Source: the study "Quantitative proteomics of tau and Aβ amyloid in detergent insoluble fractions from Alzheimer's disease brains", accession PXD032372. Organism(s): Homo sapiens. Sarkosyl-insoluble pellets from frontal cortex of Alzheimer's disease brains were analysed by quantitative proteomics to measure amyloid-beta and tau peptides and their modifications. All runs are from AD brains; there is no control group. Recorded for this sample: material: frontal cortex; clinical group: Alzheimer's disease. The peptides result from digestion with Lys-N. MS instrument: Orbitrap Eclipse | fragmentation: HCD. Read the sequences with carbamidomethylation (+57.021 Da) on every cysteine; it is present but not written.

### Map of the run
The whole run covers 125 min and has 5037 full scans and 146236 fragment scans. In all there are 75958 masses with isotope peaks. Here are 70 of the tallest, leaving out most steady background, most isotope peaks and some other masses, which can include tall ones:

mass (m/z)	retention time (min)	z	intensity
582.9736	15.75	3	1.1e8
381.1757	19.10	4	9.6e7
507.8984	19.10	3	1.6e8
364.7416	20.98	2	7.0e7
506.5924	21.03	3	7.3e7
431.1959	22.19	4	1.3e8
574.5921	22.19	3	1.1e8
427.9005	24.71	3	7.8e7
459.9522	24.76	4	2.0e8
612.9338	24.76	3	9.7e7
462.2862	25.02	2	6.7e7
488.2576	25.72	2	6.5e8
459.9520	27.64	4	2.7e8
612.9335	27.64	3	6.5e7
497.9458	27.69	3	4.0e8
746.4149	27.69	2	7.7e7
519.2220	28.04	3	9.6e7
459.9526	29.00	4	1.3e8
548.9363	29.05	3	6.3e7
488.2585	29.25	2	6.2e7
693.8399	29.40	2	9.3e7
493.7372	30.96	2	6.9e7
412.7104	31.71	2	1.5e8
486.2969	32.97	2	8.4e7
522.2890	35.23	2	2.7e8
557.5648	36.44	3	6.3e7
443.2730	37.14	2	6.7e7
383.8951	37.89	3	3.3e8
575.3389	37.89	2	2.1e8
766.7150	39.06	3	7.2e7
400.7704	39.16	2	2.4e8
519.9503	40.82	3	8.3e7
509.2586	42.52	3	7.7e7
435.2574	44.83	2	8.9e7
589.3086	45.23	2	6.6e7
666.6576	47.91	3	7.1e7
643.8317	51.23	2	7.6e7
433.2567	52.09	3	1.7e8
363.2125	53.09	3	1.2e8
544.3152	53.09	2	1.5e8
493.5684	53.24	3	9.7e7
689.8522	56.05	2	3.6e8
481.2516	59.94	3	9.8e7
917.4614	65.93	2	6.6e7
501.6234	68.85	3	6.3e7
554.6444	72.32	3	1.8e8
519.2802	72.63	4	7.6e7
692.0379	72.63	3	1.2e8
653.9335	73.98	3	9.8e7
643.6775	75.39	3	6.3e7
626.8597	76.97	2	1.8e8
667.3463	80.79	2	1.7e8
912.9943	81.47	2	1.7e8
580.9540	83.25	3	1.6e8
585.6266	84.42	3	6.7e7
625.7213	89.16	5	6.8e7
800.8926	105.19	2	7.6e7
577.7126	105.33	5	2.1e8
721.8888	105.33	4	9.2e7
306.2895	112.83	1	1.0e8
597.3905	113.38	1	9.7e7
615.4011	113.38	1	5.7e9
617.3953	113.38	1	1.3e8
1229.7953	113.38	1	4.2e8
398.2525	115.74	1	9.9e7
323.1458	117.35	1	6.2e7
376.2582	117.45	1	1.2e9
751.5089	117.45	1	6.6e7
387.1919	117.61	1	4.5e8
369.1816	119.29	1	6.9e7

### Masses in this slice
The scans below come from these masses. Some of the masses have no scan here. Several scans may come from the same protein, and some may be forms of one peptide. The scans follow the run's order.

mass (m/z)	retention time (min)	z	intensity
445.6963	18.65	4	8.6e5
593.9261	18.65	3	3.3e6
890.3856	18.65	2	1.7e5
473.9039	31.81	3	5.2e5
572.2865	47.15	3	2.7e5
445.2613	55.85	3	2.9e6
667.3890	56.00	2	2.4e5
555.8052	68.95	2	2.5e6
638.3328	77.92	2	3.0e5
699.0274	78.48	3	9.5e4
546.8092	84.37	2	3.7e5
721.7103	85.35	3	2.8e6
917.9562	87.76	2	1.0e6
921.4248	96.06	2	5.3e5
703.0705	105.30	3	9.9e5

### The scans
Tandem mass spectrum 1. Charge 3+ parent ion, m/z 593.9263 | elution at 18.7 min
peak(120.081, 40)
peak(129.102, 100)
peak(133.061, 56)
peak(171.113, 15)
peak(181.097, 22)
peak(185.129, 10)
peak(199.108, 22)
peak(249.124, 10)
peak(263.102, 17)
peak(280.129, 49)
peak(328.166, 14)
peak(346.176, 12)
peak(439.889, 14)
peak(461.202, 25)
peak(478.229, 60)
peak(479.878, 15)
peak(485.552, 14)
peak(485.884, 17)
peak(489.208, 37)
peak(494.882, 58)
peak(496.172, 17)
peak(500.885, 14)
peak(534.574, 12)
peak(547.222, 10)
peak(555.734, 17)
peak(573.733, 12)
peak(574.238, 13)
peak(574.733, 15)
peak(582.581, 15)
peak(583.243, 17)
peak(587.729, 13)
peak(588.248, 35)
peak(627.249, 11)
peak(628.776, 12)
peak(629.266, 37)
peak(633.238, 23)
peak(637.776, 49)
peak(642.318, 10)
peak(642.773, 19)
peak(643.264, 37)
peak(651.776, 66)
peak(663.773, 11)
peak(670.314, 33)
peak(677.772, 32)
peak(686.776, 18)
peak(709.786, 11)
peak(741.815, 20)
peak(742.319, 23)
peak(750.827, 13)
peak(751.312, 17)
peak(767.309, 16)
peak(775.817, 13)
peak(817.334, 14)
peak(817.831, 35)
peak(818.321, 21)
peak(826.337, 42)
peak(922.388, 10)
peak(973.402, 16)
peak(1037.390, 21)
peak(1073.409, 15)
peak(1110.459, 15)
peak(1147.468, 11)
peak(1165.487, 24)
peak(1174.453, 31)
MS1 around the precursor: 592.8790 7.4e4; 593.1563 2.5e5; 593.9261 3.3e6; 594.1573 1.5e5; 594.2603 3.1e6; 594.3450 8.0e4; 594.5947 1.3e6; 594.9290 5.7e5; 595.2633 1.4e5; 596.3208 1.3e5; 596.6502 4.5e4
Marked peaks: y1 +N at 133.061, y2 +F at 280.129, y4 +PT at 478.229, y8 at 973.402, y9 +H at 1110.459, y9 2+ at 555.734, y13 2+ at 775.817, y14 2+ +T at 826.337, b6 at 670.314, b10 at 1165.487, b10 2+ at 583.243, b11 2+ +H at 651.776, b13 2+ +PT at 750.827, y2-NH3 at 263.102, y4-NH3 at 461.202, y9-NH3 2+ at 547.222, y12-NH3 2+ at 709.786, y13-NH3 2+ at 767.309, y14-H2O 2+ at 817.334, y14-NH3 2+ at 817.831, b10-H2O at 1147.468, b10-H2O 2+ at 574.238, b10-NH3 2+ at 574.733, b11-H2O 2+ at 642.773, b11-NH3 2+ at 643.264, b13-H2O 2+ at 741.815, b13-NH3 2+ at 742.319, a6 at 642.318, p-NH3 3+ at 588.248, int PT-CO at 171.113, int PT-H2O at 181.097, int PT at 199.108, int TF at 249.124, int PTF-H2O at 328.166, int PTF at 346.176, imm(F) at 120.081
Proposed sequence: KTDTSHHDQDHPTFN, 0.99
Source protein: Alpha-1-antitrypsin (SERPINA1, P01009)

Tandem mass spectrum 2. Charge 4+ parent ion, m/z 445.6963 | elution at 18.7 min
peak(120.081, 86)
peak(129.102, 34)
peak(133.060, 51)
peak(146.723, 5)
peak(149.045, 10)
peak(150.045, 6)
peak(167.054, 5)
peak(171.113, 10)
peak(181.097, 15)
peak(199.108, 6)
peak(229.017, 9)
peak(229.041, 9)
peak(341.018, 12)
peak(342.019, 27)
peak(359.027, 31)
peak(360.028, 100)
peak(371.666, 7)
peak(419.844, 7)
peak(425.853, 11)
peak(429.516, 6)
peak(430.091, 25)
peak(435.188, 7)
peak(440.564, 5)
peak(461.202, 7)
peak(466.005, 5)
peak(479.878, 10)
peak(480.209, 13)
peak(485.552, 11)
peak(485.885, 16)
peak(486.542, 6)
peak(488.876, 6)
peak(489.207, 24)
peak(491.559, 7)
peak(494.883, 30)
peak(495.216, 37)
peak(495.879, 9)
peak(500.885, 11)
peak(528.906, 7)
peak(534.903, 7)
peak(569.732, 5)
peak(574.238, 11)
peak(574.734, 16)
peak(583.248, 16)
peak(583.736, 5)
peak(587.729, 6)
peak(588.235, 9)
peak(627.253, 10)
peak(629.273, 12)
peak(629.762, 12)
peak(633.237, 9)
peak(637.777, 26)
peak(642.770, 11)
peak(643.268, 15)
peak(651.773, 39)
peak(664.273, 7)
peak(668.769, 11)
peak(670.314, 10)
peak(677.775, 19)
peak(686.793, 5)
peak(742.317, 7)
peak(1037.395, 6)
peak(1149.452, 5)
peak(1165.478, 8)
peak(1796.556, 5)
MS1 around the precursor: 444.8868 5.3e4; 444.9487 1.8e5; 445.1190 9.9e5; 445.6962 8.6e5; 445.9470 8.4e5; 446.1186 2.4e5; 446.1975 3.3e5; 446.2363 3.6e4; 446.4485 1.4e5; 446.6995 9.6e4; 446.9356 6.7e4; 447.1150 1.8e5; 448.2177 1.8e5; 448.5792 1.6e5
The same neutral mass as scan 1, in a different charge state and at about the same time. Recurring here: that scan's b6, b10, b10 2+, b11 2+ and y1.
Marked peaks: y1 +N at 133.060, b6 at 670.314, b10 at 1165.478, b10 2+ at 583.248, b11 2+ +H at 651.773, b13 3+ +PT at 500.885, y4-NH3 at 461.202, b10-H2O 2+ at 574.238, b10-NH3 2+ at 574.734, b11-H2O 2+ at 642.770, b13-NH3 2+ at 742.317, imm(F) at 120.081, b11-H2O 2+ 13C at 643.268
Proposed sequence: KTDTSHHDQDHPTFN, 0.90
Source protein: Alpha-1-antitrypsin (SERPINA1, P01009)

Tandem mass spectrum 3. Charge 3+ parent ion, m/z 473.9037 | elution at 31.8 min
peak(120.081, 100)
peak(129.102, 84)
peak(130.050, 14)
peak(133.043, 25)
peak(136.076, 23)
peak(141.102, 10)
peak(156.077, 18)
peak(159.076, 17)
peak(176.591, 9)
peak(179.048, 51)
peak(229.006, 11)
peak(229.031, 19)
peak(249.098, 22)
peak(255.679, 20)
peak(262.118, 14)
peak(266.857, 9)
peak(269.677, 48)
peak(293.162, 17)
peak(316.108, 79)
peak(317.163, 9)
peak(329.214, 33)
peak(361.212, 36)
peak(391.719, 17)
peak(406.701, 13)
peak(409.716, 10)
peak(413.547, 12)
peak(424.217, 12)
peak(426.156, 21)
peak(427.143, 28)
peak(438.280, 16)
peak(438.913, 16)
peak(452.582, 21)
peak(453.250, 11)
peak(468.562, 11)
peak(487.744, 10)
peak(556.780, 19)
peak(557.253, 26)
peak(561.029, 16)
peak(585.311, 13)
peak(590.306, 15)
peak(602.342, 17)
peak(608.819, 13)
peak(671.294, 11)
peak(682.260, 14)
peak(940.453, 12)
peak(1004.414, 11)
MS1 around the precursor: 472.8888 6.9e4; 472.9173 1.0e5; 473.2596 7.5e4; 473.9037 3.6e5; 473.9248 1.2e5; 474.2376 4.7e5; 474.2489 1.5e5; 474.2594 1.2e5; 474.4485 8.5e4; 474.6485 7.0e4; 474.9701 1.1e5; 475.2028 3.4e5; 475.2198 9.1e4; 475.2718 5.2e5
Marked peaks: y1 +C at 179.048, y2 +H at 316.108, y4 +IQ at 557.253, y5 +N at 671.294, b5 at 602.342, y3-H2O at 426.156, y3-NH3 at 427.143, b4-NH3 at 438.280, b5-NH3 at 585.311, b5-NH3 2+ at 293.162, imm(F) at 120.081, imm(C(cam)) at 133.043
Proposed sequence: KRLGM[Oxidation]FNIQHC, 0.99
Source protein: Alpha-1-antitrypsin (SERPINA1, P01009)

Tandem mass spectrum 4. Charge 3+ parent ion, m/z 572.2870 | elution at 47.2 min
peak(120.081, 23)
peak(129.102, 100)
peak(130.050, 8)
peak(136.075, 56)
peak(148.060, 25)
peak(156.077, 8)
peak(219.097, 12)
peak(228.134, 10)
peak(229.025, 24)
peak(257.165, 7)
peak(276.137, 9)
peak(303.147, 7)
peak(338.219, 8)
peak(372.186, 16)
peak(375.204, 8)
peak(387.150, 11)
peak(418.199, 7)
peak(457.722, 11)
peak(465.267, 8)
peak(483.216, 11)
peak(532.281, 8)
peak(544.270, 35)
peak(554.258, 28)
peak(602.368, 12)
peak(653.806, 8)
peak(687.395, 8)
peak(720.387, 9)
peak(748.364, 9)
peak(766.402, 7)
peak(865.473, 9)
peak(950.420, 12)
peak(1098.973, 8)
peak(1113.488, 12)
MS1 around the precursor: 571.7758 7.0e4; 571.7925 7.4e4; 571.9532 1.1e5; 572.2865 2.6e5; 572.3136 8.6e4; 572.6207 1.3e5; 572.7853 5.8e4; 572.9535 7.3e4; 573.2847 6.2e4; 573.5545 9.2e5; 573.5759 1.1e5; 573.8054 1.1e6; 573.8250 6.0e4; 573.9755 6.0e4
Marked peaks: y2 +HF at 303.147, y4 +KT at 532.281, y6 +SE at 748.364, y7 2+ +S at 418.199, y8 +D at 950.420, y9 +Y at 1113.488, b5 at 602.368, b3-H2O at 338.219, int VQF at 375.204, imm(F) at 120.081, imm(Y) at 136.075
Proposed sequence: KVQFVYDSSEKTHF, 0.90
Source protein: Lysosome-associated membrane glycoprotein 5 (LAMP5, Q9UJQ1)

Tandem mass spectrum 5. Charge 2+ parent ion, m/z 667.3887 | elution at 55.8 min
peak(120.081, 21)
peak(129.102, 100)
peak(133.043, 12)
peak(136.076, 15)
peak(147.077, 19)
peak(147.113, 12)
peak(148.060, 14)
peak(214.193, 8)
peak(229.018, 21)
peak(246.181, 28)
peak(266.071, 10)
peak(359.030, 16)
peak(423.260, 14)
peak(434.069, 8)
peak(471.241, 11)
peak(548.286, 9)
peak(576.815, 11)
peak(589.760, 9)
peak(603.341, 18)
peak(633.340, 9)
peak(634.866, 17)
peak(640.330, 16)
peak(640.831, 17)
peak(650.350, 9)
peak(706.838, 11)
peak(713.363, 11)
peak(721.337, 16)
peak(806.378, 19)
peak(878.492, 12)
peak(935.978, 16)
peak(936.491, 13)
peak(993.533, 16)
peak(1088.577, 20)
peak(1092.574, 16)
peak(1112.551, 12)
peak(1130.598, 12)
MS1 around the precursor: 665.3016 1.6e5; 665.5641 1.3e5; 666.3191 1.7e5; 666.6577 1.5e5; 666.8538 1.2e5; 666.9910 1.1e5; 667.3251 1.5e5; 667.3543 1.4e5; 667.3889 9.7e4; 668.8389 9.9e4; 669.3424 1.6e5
Marked peaks: y1 +K at 147.113, y2 +V at 246.181, y5 +LED at 603.341, y7 +KF at 878.492, y8 +D at 993.533, y9 +V at 1092.574, b9 at 1088.577, y1-H2O at 129.102, a2 at 214.193, imm(F) at 120.081
Proposed sequence: KLVDKFLEDVK, 0.99
Source protein: Alpha-1-antitrypsin (SERPINA1, P01009)

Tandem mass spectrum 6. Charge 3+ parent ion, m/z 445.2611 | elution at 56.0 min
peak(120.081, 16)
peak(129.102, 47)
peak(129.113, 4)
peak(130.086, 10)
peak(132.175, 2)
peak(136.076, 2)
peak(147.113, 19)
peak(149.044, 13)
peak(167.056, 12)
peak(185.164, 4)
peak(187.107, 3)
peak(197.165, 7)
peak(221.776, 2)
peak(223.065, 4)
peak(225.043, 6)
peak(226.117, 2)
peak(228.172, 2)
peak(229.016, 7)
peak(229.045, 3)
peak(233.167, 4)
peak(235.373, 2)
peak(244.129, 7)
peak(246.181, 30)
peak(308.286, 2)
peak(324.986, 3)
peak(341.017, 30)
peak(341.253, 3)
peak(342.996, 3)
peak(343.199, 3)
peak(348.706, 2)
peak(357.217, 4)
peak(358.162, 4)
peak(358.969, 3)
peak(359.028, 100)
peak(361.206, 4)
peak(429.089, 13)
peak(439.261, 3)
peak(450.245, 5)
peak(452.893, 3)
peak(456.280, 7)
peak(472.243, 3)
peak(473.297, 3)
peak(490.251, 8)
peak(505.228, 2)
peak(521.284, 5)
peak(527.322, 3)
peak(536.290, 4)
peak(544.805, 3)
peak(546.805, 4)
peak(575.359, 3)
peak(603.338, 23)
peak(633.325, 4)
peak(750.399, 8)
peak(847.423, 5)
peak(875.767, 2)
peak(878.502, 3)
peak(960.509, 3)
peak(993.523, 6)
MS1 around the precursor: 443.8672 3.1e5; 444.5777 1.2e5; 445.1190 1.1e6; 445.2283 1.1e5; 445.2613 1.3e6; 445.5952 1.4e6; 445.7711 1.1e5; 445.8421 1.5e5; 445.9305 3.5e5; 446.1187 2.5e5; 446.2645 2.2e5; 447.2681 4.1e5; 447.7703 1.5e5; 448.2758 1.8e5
The same neutral mass as scan 5, in a different charge state and at about the same time. Recurring here: scan 5's y1, y2, y5, y7 and y8.
Marked peaks: y1 +K at 147.113, y2 +V at 246.181, y3 +D at 361.206, y4 +E at 490.251, y5 +L at 603.338, y6 +F at 750.399, y7 +K at 878.502, y8 +D at 993.523, y9 2+ +V at 546.805, b3 +KLV at 341.253, b4 +D at 456.280, b9 2+ at 544.805, y1-H2O at 129.102, y1-NH3 at 130.086, y2-H2O at 228.172, y3-H2O at 343.199, y4-H2O at 472.243, b6-H2O 2+ at 357.217, b9-NH3 2+ at 536.290, p-H2O 3+ at 439.261, int LED at 358.162, int FLED at 505.228, imm(F) at 120.081
Proposed sequence: KLVDKFLEDVK, 0.99
Source protein: Alpha-1-antitrypsin (SERPINA1, P01009)

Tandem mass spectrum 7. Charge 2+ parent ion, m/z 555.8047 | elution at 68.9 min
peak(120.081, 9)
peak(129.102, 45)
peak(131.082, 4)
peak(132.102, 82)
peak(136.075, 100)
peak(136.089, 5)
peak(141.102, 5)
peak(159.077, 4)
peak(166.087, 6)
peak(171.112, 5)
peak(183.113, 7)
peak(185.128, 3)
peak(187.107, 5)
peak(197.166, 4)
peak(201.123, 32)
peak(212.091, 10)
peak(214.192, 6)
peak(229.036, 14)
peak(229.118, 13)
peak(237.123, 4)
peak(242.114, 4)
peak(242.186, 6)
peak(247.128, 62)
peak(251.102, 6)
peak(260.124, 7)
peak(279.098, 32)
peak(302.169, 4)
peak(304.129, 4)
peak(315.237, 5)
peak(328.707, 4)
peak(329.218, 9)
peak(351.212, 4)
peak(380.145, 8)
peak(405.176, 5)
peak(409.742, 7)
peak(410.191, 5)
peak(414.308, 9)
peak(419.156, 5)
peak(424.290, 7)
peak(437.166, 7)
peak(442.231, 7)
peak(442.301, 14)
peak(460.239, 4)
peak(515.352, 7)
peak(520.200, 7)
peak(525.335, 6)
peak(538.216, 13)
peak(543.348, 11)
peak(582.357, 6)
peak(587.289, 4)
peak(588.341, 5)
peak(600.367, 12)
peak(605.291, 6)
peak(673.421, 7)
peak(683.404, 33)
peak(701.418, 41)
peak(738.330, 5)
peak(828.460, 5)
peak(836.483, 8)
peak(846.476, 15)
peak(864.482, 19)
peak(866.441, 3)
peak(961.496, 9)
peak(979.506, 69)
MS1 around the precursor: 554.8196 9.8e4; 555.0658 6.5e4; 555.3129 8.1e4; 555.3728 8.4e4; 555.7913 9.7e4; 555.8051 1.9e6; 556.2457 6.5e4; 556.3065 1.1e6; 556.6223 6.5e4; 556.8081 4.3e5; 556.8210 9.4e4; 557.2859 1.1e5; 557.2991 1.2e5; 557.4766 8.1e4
Marked peaks: y1 +L at 132.102, y2 +D at 247.128, y3 +Y at 410.191, b2 +KL at 242.186, b3 +S at 329.218, b4 +I at 442.301, b5 +T at 543.348, b6 +G at 600.367, b7 +T at 701.418, b7 2+ at 351.212, b8 +Y at 864.482, b9 +D at 979.506, y2-H2O at 229.118, b4-H2O at 424.290, b5-H2O at 525.335, b6-H2O at 582.357, b7-H2O at 683.404, b8-H2O at 846.476, b9-H2O at 961.496, a2 at 214.192, a4 at 414.308, a5 at 515.352, a7 at 673.421, a8 at 836.483, int TG-CO at 131.082, int TG at 159.077, int LS-H2O at 183.113, int LS at 201.123, int TGT-H2O at 242.114, int YD-CO at 251.102, int TGT at 260.124, int YD at 279.098, int SIT at 302.169, int TYD at 380.145, int GTYD at 437.166, imm(Y) at 136.075
Proposed sequence: KLSITGTYDL, 0.99
Source protein: Alpha-1-antitrypsin (SERPINA1, P01009)

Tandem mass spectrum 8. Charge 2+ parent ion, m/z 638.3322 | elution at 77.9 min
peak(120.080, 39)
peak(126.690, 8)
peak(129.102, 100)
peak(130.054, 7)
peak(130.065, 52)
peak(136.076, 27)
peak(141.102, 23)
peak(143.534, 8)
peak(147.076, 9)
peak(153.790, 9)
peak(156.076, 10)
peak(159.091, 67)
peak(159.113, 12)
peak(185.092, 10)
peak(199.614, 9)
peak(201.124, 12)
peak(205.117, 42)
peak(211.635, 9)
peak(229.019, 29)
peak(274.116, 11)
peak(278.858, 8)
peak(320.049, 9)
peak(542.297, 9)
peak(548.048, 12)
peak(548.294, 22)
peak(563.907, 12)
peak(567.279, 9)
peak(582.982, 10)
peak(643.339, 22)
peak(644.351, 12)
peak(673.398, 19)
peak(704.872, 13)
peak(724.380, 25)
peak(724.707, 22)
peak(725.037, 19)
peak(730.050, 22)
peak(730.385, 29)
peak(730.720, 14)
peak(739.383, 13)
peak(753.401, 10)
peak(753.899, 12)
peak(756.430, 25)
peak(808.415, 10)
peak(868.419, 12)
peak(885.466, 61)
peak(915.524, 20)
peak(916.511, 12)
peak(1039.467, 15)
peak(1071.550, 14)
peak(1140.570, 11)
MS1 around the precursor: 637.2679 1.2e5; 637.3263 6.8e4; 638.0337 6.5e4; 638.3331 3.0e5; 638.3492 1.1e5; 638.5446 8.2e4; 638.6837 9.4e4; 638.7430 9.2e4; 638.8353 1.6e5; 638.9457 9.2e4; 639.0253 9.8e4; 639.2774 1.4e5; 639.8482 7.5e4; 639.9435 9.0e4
Marked peaks: y2 +SV at 205.117, b6 at 643.339, b7 +I at 756.430, b8 +E at 885.466, b9 +W at 1071.550, b10-H2O at 1140.570, imm(W) at 159.091
Proposed sequence: KSLENAIEWSV, 0.90
Source protein: Protein phosphatase methylesterase 1 (PPME1, Q9Y570)

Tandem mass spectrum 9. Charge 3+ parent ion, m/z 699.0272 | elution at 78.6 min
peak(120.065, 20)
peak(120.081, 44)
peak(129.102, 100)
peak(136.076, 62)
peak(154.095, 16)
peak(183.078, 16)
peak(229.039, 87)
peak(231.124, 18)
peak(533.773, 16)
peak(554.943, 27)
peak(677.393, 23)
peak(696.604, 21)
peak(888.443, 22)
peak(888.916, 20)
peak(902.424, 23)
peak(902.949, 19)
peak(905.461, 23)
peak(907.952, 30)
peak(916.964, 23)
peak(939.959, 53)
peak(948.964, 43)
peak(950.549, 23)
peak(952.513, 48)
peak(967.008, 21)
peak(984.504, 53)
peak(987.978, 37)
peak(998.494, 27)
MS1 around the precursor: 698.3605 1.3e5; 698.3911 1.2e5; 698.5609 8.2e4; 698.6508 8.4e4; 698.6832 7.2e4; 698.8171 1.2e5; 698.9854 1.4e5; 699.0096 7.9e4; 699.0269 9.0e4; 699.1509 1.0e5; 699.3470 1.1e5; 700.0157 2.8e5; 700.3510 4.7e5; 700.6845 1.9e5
Marked peaks: nothing assigned
Proposed sequence: unassigned

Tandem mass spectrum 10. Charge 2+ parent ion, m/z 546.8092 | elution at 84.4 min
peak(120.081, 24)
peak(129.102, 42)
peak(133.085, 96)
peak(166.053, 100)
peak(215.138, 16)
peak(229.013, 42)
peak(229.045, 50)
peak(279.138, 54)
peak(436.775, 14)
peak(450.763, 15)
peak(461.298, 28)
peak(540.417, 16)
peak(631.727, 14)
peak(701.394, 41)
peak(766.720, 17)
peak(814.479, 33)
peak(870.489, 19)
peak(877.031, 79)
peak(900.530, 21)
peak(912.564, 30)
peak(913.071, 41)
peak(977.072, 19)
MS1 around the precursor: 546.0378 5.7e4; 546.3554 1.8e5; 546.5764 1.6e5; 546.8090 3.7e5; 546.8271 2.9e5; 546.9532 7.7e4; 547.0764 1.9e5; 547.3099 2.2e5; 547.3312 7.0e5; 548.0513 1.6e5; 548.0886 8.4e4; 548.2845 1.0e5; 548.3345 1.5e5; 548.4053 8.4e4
Marked peaks: y1 +M[Oxidation] at 166.053, y2 +L at 279.138, b6 at 701.394, b7 +L at 814.479, y2-CH4SO at 215.138
Proposed sequence: KLSSWVLLM[Oxidation], 0.90
Source protein: Alpha-1-antitrypsin (SERPINA1, P01009)

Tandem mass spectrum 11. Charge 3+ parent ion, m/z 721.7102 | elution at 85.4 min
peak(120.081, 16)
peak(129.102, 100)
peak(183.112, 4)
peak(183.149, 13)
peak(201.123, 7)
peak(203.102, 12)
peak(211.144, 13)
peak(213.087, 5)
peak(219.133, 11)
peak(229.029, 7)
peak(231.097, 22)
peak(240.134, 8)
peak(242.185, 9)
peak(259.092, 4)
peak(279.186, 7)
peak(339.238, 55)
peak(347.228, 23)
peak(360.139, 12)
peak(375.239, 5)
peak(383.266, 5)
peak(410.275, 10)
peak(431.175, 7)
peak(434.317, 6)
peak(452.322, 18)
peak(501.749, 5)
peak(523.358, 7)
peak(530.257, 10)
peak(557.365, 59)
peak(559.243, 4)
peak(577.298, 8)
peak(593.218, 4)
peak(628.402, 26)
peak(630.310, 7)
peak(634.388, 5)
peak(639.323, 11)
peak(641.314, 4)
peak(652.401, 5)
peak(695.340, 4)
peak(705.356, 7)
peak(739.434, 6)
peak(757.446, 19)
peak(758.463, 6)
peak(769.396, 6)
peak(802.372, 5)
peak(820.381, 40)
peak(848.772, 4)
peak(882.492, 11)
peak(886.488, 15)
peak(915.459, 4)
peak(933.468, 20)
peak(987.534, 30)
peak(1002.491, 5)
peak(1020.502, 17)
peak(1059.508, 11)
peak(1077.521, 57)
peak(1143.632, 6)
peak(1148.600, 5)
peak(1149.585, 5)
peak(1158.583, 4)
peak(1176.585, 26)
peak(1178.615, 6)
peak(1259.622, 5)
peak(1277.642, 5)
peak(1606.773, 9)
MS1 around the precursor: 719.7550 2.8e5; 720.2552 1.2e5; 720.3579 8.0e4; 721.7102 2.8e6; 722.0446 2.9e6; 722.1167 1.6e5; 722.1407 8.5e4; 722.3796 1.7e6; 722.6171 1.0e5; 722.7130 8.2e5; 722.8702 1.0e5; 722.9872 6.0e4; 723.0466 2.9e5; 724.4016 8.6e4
Marked peaks: y2 +LS at 219.133, y3 +K at 347.228, y5 +PL at 557.365, y5 2+ at 279.186, y6 +A at 628.402, y7 +E at 757.446, y8 +E at 886.488, y9 +T at 987.534, y11 +GV at 1143.632, b3 +KVF at 375.239, b5 +SN[Deamidated] at 577.298, b7 +GA at 705.356, b8 +D at 820.381, b9 +L at 933.468, b10 +S at 1020.502, b11 +G at 1077.521, b12 +V at 1176.585, b13 +T at 1277.642, b13 2+ at 639.323, b16 +EEA at 1606.773, y2-H2O at 201.123, y7-H2O at 739.434, b2-NH3 at 211.144, b8-H2O at 802.372, b9-H2O at 915.459, b10-H2O at 1002.491, b10-H2O 2+ at 501.749, b11-H2O at 1059.508, b11-H2O 2+ at 530.257, b12-H2O at 1158.583, b13-H2O at 1259.622, b13-H2O 2+ at 630.310, a12 at 1148.600, int TE-CO at 203.102, int TE-H2O at 213.087, int TE at 231.097, int LK at 242.185, int EE at 259.092, int PLK at 339.238, int TEE at 360.139, int APLK at 410.275, int TEEA at 431.175, int PLKL at 452.322, imm(F) at 120.081
Proposed sequence: KVFSN[Deamidated]GADLSGVTEEAPLKLS, 0.95
Source protein: Alpha-1-antitrypsin (SERPINA1, P01009)

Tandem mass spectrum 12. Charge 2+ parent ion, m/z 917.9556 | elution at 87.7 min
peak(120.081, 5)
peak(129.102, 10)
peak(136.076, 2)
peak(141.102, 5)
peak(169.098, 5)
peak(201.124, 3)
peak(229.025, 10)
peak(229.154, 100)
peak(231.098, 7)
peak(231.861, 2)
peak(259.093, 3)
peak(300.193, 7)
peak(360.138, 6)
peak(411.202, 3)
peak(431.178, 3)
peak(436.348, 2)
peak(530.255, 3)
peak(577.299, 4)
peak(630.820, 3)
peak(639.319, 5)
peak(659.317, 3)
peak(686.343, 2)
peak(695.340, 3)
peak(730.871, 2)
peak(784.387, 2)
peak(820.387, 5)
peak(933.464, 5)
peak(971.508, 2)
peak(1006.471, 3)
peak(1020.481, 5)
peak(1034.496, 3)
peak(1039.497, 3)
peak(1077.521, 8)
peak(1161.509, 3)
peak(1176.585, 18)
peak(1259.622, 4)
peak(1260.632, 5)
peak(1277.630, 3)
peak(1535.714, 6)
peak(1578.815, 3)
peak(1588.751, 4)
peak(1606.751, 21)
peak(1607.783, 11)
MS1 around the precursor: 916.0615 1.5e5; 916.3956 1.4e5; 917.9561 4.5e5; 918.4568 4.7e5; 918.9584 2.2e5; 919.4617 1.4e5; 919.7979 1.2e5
Against scan 11, this peptide measures about 328.21 Da lighter. Shared peaks include that scan's b5, b8, b9, b11, b12, b13, b13 2+ and b16. Moved by the same mass: scan 11's y5 to 229.154 (y2 here), y6 to 300.193 (y3 here), y9 to 659.317 (y6 here).
Marked peaks: y2 +PL at 229.154, y3 +A at 300.193, y6 +TEE at 659.317, b5 at 577.299, b8 +GAD at 820.387, b9 +L at 933.464, b11 +SG at 1077.521, b12 +V at 1176.585, b13 +T at 1277.630, b13 2+ at 639.319, b15 +EE at 1535.714, b16 +A at 1606.751, b11-H2O 2+ at 530.255, b13-H2O at 1259.622, b16-H2O at 1588.751, int AP-CO at 141.102, int AP at 169.098, int LS at 201.124, int TE at 231.098, int EE at 259.093, int TEE at 360.138, int TEEA at 431.178, imm(F) at 120.081, b13-H2O 13C at 1260.632
Proposed sequence: KVFSN[Deamidated]GADLSGVTEEAPL, 0.95
Source protein: Alpha-1-antitrypsin (SERPINA1, P01009)

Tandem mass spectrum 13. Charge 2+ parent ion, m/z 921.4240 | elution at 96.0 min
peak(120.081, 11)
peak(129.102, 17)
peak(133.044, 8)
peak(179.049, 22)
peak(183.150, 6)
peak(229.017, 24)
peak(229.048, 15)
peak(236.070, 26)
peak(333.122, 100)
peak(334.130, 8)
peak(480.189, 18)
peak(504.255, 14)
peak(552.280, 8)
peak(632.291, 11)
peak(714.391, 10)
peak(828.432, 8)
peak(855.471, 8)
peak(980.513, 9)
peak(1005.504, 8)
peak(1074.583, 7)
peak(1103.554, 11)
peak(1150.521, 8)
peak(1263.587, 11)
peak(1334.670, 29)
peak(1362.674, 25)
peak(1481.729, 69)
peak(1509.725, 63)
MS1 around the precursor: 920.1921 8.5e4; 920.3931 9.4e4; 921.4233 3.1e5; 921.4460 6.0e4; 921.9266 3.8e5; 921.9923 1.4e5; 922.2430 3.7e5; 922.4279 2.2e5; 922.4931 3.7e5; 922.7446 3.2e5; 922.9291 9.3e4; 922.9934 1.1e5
Marked peaks: y1 +C at 179.049, y2 +G at 236.070, y3 +P at 333.122, y4 +F at 480.189, b4 at 504.255, b6 +PI at 714.391, b8 +GG at 828.432, b10 +FQ at 1103.554, b10 2+ at 552.280, b11 +C at 1263.587, b11 2+ at 632.291, b13 +VF at 1509.725, a13 at 1481.729, imm(F) at 120.081, imm(C(cam)) at 133.044
Proposed sequence: RFAEPIGGFQCVFPGC, 0.99
Source protein: Protein phosphatase methylesterase 1 (PPME1, Q9Y570)

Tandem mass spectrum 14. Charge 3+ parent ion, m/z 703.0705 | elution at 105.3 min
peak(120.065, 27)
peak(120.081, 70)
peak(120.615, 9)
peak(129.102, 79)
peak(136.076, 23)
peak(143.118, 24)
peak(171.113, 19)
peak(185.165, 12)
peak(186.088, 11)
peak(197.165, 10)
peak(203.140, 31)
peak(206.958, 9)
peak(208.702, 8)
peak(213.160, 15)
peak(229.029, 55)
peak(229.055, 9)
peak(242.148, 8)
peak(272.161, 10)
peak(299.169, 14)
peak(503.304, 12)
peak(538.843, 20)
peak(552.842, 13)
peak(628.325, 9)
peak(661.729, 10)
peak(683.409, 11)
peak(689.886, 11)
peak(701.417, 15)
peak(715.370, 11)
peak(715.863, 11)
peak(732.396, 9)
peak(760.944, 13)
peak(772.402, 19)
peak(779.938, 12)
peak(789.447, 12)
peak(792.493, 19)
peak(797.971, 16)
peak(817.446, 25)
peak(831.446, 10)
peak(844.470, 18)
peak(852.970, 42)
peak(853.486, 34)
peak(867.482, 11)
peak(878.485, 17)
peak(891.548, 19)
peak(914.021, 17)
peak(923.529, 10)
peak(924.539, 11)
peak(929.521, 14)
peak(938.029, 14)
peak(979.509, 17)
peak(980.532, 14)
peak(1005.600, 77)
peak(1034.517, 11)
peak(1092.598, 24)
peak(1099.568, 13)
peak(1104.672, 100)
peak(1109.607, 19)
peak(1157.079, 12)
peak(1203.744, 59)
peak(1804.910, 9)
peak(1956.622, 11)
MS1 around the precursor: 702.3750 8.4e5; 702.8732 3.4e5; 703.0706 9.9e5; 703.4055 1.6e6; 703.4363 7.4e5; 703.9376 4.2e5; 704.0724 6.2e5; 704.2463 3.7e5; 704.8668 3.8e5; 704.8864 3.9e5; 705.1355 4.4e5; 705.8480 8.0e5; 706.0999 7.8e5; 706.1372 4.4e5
Marked peaks: y1 +T at 120.065, b7 at 701.417, b9 +YD at 979.509, b10 +L at 1092.598, b16 2+ at 852.970, b18 2+ +LG at 938.029, y3-H2O at 272.161, b7-H2O at 683.409, b15-H2O 2+ at 779.938, b16-NH3 2+ at 844.470, b18-NH3 2+ at 929.521, imm(Y) at 136.076
Proposed sequence: KLSITGTYDLKSVLGQLGIT, 0.90
Source protein: Alpha-1-antitrypsin (SERPINA1, P01009)

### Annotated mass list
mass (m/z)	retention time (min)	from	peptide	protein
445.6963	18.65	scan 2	KTDTSHHDQDHPTFN	SERPINA1
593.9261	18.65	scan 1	KTDTSHHDQDHPTFN	SERPINA1
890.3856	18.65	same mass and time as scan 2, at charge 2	KTDTSHHDQDHPTFN	SERPINA1
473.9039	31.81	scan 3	KRLGM[Oxidation]FNIQHC	SERPINA1
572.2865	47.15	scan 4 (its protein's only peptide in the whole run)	KVQFVYDSSEKTHF	LAMP5 (rests on one peptide)
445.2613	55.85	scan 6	KLVDKFLEDVK	SERPINA1
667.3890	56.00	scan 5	KLVDKFLEDVK	SERPINA1
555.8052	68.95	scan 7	KLSITGTYDL	SERPINA1
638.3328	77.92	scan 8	KSLENAIEWSV	PPME1
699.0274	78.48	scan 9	unlabelled	-
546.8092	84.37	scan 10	KLSSWVLLM[Oxidation]	SERPINA1
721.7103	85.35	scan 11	KVFSN[Deamidated]GADLSGVTEEAPLKLS	SERPINA1
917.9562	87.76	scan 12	KVFSN[Deamidated]GADLSGVTEEAPL	SERPINA1
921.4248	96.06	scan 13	RFAEPIGGFQCVFPGC	PPME1
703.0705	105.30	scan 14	KLSITGTYDLKSVLGQLGIT	SERPINA1

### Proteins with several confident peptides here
- Scans 1, 2, 3, 5, 6, 7, 10, 11, 12 and 14: 8 peptides of Alpha-1-antitrypsin (SERPINA1, P01009). These scans cover residues 34-48, 149-159, 246-256, 258-266 and 314-354 of its 418 residues.
- Scans 8 and 13: 2 peptides of Protein phosphatase methylesterase 1 (PPME1, Q9Y570). These scans cover residues 206-216 and 371-386 of its 386 residues.